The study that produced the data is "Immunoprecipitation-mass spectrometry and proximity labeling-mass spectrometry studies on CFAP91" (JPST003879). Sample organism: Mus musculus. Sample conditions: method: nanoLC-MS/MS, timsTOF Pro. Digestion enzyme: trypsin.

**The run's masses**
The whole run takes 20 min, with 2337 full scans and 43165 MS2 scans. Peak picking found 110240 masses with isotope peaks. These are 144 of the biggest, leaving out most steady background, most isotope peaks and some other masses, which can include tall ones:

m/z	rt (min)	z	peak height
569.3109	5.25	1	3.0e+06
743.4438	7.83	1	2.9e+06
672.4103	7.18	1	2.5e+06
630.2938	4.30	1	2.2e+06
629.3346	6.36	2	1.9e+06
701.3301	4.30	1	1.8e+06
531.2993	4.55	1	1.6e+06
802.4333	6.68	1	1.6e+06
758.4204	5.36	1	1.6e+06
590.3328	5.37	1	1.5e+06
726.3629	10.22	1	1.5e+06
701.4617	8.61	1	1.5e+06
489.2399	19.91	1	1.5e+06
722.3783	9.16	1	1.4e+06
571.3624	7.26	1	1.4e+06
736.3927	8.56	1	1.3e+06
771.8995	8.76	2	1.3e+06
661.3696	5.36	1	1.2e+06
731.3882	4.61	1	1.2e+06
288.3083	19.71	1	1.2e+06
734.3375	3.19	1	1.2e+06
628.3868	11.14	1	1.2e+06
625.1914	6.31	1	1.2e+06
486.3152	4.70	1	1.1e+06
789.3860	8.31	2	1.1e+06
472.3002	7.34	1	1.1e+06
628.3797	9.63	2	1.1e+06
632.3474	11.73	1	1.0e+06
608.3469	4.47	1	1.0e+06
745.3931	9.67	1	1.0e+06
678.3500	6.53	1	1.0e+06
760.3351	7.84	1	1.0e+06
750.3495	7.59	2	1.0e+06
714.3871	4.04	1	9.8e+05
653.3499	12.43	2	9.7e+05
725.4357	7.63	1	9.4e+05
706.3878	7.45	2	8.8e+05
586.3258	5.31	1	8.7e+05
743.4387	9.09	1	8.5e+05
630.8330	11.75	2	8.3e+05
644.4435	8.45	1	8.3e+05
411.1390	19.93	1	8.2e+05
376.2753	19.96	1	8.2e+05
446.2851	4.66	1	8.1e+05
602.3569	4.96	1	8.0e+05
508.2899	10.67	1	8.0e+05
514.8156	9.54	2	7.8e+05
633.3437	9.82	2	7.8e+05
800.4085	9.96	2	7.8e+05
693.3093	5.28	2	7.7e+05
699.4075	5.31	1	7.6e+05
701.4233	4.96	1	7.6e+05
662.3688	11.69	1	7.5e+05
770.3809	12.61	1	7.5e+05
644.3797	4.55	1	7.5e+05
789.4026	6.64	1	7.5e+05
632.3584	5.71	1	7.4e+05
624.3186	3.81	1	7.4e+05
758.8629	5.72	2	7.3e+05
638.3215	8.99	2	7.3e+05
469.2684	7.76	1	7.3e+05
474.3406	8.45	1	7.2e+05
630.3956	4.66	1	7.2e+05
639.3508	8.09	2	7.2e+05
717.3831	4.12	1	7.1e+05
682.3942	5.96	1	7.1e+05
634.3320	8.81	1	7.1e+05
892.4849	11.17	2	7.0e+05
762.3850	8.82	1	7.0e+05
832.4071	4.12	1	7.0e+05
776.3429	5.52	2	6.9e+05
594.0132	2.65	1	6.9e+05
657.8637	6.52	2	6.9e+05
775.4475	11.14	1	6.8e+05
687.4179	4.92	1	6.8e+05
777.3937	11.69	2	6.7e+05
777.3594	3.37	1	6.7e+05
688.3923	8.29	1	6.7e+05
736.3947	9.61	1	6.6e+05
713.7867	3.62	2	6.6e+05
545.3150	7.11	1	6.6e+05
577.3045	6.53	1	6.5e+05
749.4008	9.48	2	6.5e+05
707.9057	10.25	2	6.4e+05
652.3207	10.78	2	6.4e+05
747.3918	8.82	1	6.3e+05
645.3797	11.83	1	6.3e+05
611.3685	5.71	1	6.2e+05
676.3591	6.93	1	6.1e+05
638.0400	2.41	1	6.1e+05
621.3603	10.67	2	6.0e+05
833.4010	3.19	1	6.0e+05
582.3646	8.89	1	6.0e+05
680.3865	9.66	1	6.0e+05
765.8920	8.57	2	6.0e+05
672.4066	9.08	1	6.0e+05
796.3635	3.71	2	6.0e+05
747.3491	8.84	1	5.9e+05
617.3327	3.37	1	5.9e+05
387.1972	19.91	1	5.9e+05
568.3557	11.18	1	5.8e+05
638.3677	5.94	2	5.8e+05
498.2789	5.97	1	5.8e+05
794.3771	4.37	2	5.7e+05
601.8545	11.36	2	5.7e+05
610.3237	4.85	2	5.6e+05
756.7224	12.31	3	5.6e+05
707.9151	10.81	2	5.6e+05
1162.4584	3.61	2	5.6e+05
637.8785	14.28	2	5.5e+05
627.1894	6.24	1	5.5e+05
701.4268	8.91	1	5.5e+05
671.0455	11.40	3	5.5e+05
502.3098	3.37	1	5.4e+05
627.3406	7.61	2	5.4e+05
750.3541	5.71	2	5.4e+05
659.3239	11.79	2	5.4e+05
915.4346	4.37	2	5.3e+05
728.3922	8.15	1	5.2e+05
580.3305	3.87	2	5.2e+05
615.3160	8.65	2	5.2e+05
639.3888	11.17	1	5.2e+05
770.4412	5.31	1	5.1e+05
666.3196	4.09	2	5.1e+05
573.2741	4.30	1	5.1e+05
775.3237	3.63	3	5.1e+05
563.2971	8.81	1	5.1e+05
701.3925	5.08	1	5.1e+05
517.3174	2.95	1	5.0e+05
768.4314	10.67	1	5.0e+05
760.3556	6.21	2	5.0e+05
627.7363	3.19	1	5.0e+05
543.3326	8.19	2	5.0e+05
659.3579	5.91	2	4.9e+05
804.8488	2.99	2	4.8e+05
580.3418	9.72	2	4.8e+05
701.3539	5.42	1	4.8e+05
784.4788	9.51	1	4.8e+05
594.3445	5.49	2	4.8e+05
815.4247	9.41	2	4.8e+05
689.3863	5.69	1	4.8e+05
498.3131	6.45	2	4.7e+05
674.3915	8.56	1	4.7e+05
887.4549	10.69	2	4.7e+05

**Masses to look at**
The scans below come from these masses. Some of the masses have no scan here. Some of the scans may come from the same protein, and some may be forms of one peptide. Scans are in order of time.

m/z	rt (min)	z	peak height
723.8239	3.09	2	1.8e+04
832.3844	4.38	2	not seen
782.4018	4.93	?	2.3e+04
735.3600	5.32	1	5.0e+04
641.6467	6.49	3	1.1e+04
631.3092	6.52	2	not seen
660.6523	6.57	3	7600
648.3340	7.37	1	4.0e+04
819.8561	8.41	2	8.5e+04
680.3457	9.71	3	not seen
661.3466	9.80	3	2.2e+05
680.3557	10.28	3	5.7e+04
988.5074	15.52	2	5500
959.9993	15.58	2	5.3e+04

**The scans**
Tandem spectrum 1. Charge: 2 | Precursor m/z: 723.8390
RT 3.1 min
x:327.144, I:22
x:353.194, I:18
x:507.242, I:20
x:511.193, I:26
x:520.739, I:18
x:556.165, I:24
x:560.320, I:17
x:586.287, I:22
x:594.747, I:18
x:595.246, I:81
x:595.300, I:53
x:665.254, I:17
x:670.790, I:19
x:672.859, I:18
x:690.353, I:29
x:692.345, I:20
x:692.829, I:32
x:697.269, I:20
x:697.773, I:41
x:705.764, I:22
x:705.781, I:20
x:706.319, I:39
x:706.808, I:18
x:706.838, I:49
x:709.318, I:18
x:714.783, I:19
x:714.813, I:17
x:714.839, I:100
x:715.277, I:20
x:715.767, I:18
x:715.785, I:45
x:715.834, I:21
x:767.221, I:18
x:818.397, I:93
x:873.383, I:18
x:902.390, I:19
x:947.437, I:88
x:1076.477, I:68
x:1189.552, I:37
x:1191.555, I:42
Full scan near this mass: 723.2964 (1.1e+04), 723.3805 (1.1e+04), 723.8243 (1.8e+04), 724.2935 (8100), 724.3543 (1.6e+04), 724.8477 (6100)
Sequences that fit:
#1 EQLEEEEE(cam)AKR | 0.40
#2 EQLEEEEEAK(cam)R | 0.20
The fragments leave the site open.
Matched peaks (first sequence): y_4 (560.320) | y_6 +EE (818.397) | y_7 +E (947.437) | y_8 +E (1076.477) | y_9 +L (1189.552) | y_9++ (595.300) | y_9-H2O++ (586.287) | precursor-H2O++ (714.839)

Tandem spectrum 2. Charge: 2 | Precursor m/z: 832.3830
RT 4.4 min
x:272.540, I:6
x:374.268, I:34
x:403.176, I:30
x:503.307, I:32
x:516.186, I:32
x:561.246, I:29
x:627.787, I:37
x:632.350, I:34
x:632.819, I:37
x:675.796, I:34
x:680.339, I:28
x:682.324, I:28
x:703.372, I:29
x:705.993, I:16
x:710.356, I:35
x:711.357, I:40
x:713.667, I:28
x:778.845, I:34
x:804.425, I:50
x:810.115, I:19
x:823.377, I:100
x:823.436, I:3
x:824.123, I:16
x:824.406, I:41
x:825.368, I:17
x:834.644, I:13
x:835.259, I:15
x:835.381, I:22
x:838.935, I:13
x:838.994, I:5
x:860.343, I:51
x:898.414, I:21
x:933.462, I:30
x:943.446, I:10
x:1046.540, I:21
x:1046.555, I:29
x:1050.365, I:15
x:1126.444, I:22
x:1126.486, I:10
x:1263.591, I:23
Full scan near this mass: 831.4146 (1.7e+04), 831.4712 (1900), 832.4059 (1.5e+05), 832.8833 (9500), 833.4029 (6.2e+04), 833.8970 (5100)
Sequences that fit:
#1 EDGVGC(cam)LETAEEAKR | 0.90
Matched peaks: y_6 (703.372) | y_7 +T (804.425) | y_8 +E (933.462) | y_9 +L (1046.540) | y_11 +GC(cam) (1263.591) | y_13++ +GV (710.356) | b_8 (860.343) | precursor-H2O++ (823.377)

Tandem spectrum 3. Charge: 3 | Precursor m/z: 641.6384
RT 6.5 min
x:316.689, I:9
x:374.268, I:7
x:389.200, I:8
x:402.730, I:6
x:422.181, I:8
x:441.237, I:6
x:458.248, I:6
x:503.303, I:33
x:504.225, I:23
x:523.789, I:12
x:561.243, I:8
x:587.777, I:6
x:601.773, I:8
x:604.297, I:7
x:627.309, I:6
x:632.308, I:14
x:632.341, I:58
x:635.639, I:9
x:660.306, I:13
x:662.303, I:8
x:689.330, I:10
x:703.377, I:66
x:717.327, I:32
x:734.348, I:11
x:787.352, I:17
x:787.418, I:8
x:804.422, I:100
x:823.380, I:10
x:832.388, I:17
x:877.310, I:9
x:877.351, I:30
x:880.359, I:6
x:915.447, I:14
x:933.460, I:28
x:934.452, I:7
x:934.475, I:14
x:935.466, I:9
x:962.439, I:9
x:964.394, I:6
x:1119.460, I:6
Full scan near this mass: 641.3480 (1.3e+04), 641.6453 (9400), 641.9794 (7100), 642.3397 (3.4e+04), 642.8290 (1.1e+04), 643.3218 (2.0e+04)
Relative to scan 2, the neutral mass is about 259.14 Da heavier. The peaks in common include that scan's y_6, y_7 and y_8. Shifted by that mass: that scan's b_8 to 1119.460 (b_10 here).
Sequences that fit:
#1 KMEDGVGC(cam)LETAEEAKR | 0.99
Matched peaks: y_4 (503.303) | y_5 +E (632.341) | y_6 +A (703.377) | y_7 +T (804.422) | y_8 +E (933.460) | y_9++ +L (523.789) | y_11++ +GC(cam) (632.308) | y_15++ (832.388) | b_4 (504.225) | b_5 +G (561.243) | b_6 +V (660.306) | b_7 +G (717.327) | b_8 +C(cam) (877.351) | b_10 +LE (1119.460) | y_8-H2O (915.447) | y_15-H2O++ (823.380) | b_11-H2O++ (601.773) | a_7 (689.330) | precursor-H2O+++ (635.639)

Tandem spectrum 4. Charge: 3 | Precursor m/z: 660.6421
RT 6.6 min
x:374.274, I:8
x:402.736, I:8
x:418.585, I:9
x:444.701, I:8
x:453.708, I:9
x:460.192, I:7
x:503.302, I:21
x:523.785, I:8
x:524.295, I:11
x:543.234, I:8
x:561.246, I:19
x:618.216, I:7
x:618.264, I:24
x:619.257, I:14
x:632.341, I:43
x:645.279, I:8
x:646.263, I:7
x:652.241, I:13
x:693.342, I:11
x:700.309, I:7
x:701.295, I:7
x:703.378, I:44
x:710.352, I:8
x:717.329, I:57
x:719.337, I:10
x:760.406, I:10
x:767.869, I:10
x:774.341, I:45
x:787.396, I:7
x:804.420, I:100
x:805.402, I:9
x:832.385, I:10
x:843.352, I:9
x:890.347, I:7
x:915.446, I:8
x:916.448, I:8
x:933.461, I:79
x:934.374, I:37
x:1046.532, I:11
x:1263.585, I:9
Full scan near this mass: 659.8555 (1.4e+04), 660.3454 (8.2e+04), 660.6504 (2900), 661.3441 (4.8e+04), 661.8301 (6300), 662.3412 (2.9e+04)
Against scan 3, this peptide measures about 57.01 Da heavier. Recurring here: that scan's y_4, y_5, y_6, y_7, y_8, y_9++ and y_15++. Shifted by that mass: scan 3's b_5 to 618.264, b_6 to 717.329, b_7 to 774.341, b_8 to 934.374.
Sequences that fit:
#1 (cam)-KMEDGVGC(cam)LETAEEAKR | 0.65
Matched peaks: y_4 (503.302) | y_5 +E (632.341) | y_6 +A (703.378) | y_7 +T (804.420) | y_8 +E (933.461) | y_9 +L (1046.532) | y_9++ (523.785) | y_11 +GC(cam) (1263.585) | y_13++ +GV (710.352) | y_14++ +D (767.869) | y_15++ +E (832.385) | b_5 (618.264) | b_6 +V (717.329) | b_7 +G (774.341) | b_8 +C(cam) (934.374) | y_7-NH3 (787.396) | y_8-H2O (915.446) | y_8-NH3 (916.448) | b_6-NH3 (700.309)

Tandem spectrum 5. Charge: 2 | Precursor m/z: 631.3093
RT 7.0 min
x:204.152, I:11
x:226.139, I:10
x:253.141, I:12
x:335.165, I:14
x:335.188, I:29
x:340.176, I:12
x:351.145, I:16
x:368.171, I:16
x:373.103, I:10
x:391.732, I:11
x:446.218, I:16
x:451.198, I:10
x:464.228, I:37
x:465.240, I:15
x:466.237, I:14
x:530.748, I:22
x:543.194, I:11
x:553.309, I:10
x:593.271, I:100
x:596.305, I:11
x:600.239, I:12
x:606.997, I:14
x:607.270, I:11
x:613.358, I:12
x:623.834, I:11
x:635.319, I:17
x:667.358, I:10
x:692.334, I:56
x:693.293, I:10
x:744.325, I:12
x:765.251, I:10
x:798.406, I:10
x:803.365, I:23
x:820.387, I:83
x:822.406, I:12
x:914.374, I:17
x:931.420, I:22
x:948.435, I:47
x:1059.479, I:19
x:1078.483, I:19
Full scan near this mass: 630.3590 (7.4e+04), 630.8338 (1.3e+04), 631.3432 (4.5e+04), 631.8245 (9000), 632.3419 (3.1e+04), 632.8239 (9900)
Sequences that fit:
#1 ALEQQVEEM(cam)K | 0.40
#2 ALEQQVEE(cam)MK | 0.30
The fragments leave the site open.
Matched peaks (first sequence): y_3 +EM(cam)K (464.228) | y_4 +E (593.271) | y_5 +V (692.334) | y_6 +Q (820.387) | y_7 +Q (948.435) | b_7 (798.406) | y_3-H2O (446.218) | y_6-NH3 (803.365) | y_7-NH3 (931.420) | y_8-H2O (1059.479) | y_8-NH3++ (530.748)

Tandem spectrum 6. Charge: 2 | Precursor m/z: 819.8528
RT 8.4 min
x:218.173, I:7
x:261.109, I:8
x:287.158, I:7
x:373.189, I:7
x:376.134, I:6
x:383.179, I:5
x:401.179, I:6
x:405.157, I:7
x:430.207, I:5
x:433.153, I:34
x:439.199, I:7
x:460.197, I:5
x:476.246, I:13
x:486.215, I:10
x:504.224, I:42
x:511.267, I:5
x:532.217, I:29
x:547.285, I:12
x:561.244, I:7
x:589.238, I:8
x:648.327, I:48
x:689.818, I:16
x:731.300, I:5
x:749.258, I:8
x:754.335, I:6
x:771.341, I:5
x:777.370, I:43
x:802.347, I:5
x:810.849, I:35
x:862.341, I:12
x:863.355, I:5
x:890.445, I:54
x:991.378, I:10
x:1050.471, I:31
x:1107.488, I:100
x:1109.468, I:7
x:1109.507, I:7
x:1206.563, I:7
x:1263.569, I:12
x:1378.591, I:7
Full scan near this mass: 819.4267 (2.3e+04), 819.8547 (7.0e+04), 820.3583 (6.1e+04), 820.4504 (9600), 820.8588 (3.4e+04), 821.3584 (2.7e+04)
Sequences that fit:
#1 MEDGVGC(cam)LETAEEAK | 0.99
Matched peaks: y_6 (648.327) | y_7 +E (777.370) | y_8 +L (890.445) | y_9 +C(cam) (1050.471) | y_10 +G (1107.488) | y_11 +V (1206.563) | y_12 +G (1263.569) | y_13 +D (1378.591) | y_13++ (689.818) | y_14++ +E (754.335) | b_5 (532.217) | b_6 +G (589.238) | b_7 +C(cam) (749.258) | b_8 +L (862.341) | b_9 +E (991.378) | precursor-H2O++ (810.849)

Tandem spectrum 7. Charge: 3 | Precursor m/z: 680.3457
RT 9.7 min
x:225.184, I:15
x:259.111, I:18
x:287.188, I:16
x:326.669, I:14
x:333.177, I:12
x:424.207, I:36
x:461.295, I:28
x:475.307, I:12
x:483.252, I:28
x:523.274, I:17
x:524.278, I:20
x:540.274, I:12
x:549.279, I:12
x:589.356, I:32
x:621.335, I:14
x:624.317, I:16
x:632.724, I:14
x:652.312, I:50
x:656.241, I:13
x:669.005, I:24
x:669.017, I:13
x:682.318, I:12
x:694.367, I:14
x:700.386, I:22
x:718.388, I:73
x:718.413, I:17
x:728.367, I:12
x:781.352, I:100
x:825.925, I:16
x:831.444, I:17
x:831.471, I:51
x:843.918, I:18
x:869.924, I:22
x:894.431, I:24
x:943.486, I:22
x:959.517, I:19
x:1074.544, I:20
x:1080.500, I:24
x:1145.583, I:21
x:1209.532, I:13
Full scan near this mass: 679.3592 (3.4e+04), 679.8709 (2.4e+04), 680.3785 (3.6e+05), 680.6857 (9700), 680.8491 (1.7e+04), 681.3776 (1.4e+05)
Sequences that fit:
#1 HSQAVEELADQLE(cam)QTKR | 0.25
#2 HSQAVEELADQLEQTK(cam)R | 0.15
The fragments leave the site open.
Matched peaks (first sequence): y_5 (718.388) | y_6 +L (831.471) | y_7 +Q (959.517) | y_8 +D (1074.544) | y_9 +A (1145.583) | y_11++ +EL (694.367) | b_6 (652.312) | b_7 +E (781.352) | b_8 +L (894.431) | b_10 +AD (1080.500) | y_5-H2O (700.386) | y_10-NH3++ (621.335) | a_6 (624.317)

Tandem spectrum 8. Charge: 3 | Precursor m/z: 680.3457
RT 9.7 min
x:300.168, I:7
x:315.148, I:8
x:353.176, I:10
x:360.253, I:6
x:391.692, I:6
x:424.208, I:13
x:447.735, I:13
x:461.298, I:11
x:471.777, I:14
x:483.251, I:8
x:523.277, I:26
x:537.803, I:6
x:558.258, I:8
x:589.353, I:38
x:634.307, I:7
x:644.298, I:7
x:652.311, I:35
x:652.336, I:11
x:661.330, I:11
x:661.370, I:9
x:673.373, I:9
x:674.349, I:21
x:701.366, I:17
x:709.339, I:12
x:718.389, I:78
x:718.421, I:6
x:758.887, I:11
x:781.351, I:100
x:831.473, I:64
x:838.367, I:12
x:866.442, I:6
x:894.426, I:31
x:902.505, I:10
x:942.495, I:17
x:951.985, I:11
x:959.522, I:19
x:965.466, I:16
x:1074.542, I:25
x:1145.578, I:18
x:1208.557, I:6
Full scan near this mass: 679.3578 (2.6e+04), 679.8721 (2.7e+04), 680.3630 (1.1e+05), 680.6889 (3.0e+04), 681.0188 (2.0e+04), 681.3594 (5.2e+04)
Sequences that fit:
#1 HSQAVEELADQLEQTK(cam)R | 0.60
#2 HSQAVEELADQLE(cam)QTKR | 0.10
The fragments leave the site open.
Matched peaks (first sequence): y_4 (589.353) | y_5 +E (718.389) | y_6 +L (831.473) | y_7 +Q (959.522) | y_8 +D (1074.542) | y_9 +A (1145.578) | y_12++ +EEL (758.887) | b_6 (652.311) | b_7 +E (781.351) | b_8 +L (894.426) | b_9 +A (965.466) | b_11 +DQ (1208.557) | b_12++ +L (661.330) | y_5-NH3 (701.366) | y_7-NH3 (942.495) | a_8 (866.442) | precursor-H2O+++ (674.349)

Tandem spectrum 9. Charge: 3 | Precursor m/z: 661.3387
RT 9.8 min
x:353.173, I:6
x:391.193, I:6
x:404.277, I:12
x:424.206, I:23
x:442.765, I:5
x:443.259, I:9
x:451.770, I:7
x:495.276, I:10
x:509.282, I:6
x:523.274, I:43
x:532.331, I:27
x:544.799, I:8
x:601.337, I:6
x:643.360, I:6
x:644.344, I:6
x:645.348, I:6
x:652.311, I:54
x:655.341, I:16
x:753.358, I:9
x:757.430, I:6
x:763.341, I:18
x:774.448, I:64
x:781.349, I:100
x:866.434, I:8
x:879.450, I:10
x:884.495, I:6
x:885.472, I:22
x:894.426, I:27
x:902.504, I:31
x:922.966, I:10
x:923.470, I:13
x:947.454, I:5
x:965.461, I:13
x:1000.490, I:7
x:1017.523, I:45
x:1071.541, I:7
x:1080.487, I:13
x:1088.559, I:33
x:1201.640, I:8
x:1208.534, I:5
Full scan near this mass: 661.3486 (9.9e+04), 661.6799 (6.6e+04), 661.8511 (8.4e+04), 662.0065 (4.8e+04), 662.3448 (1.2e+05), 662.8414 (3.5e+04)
Sequences that fit:
#1 HSQAVEELADQLEQTKR | 0.99
Matched peaks: y_4 (532.331) | y_6 +LE (774.448) | y_7 +Q (902.504) | y_8 +D (1017.523) | y_9 +A (1088.559) | y_10 +L (1201.640) | y_10++ (601.337) | y_15++ (879.450) | y_16++ +S (922.966) | b_6 (652.311) | b_7 +E (781.349) | b_8 +L (894.426) | b_9 +A (965.461) | b_10 +D (1080.487) | b_11 +Q (1208.534) | y_5-H2O (643.360) | y_5-NH3 (644.344) | y_6-NH3 (757.430) | y_7-H2O (884.495) | y_7-NH3 (885.472) | y_8-NH3 (1000.490) | y_9-NH3 (1071.541) | b_7-H2O (763.341) | b_9-H2O (947.454) | a_8 (866.434) | precursor-H2O+++ (655.341) | y_16++ isotope (923.470)

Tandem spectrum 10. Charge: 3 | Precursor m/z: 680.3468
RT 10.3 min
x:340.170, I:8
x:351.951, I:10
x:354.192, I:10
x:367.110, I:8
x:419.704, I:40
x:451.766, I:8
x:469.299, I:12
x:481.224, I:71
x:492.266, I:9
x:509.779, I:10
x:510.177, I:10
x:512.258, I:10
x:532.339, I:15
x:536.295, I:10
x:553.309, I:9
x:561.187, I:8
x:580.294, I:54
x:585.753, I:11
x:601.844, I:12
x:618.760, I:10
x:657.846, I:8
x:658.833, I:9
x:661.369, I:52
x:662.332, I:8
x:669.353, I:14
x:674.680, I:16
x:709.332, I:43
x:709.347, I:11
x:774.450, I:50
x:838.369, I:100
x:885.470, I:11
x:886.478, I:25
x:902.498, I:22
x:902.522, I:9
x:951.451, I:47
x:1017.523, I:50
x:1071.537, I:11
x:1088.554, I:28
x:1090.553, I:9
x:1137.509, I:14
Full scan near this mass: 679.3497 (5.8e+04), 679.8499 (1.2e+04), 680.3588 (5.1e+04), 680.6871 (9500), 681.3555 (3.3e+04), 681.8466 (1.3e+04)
Sequences that fit:
#1 (cam)-HSQAVEELADQLEQTKR | 0.35
#2 H(cam)SQAVEELADQLEQTKR | 0.25
The fragments leave the site open.
Matched peaks (first sequence): y_5 (661.369) | y_6 +L (774.450) | y_7 +Q (902.498) | y_8 +D (1017.523) | y_9 +A (1088.554) | b_4 (481.224) | b_5 +V (580.294) | b_6 +E (709.332) | b_7 +E (838.369) | b_8 +L (951.451) | b_10 +AD (1137.509) | y_7-NH3 (885.470) | y_9-NH3 (1071.537) | precursor-NH3+++ (674.680)

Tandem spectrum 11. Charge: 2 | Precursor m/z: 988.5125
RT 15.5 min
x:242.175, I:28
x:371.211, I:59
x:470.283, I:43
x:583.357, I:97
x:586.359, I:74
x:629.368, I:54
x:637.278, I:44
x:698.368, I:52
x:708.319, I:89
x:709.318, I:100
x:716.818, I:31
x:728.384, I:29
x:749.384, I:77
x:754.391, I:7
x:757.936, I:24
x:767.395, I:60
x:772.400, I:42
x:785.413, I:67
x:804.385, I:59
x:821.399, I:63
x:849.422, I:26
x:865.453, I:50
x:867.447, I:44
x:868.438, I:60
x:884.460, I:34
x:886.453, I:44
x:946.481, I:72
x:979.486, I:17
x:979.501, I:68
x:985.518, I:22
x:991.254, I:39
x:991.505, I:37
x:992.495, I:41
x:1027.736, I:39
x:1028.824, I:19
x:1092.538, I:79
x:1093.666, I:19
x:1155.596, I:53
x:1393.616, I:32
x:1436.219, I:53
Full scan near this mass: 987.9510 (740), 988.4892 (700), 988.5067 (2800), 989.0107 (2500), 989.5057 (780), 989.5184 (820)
Sequences that fit:
#1 LQVELDSVTGLLSQSD(cam)SK | 0.35
Matched peaks: y_6 (708.319) | y_7 +L (821.399) | y_9 +GL (991.505) | y_10 +T (1092.538) | b_6 (698.368) | b_7 +S (785.413) | b_8 +V (884.460) | b_9 +T (985.518) | y_7-NH3 (804.385) | b_7-H2O (767.395) | b_8-NH3 (867.447) | precursor-H2O++ (979.501)

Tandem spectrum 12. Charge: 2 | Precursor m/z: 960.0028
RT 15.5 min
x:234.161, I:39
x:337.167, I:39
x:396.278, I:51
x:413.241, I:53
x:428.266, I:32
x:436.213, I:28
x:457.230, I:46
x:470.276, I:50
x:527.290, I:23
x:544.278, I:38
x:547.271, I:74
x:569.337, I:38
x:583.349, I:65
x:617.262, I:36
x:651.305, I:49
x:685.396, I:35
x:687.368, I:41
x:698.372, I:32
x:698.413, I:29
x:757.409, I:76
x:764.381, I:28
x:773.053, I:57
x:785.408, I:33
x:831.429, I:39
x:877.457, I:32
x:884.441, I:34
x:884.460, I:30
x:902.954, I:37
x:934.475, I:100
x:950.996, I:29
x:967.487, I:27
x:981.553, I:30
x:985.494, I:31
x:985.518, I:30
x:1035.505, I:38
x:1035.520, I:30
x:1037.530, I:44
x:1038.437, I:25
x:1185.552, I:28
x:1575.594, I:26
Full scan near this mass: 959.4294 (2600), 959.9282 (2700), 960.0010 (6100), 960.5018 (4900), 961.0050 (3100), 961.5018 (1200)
Sequences that fit:
#1 LQVELDSVTGLLSQSDSK | 0.90
Matched peaks: y_6 (651.305) | y_7 +L (764.381) | y_8 +L (877.457) | y_9 +G (934.475) | y_10 +T (1035.520) | b_5 (583.349) | b_6 +D (698.372) | b_7 +S (785.408) | b_8 +V (884.460) | b_9 +T (985.518) | a_7 (757.409) | precursor-H2O++ (950.996) | internal VELD (457.230)

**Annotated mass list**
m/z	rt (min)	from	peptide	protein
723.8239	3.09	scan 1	EQLEEEEE(cam)AKR (only a guess)	Myh9, if the peptide is right
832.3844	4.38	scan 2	EDGVGC(cam)LETAEEAKR	Myh9
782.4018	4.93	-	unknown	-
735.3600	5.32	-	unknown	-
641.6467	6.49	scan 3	KMEDGVGC(cam)LETAEEAKR	Myh9
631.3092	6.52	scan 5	ALEQQVEEM(cam)K (only a guess)	Myh9, if the peptide is right
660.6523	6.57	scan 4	(cam)-KMEDGVGC(cam)LETAEEAKR (uncertain)	Myh9, if the peptide is right
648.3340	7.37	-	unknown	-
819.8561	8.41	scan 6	MEDGVGC(cam)LETAEEAK	Myh9
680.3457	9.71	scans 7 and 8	HSQAVEELADQLEQTK(cam)R (uncertain)	Myh9, if the peptide is right
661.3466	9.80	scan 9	HSQAVEELADQLEQTKR	Myh9
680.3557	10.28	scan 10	(cam)-HSQAVEELADQLEQTKR (only a guess)	Myh9, if the peptide is right
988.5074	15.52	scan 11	LQVELDSVTGLLSQSD(cam)SK (only a guess)	Myh9, if the peptide is right
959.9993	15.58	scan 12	LQVELDSVTGLLSQSDSK	Myh9

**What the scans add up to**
- Scans 2, 3, 6, 9 and 12: 5 peptides of Myosin-9 (Myh9, Q8VDD5). These scans cover residues 1194-1210, 1278-1295 and 1372-1388 of its 1960 residues. Scans 1, 4, 5, 7, 8, 10 and 11 may belong here too.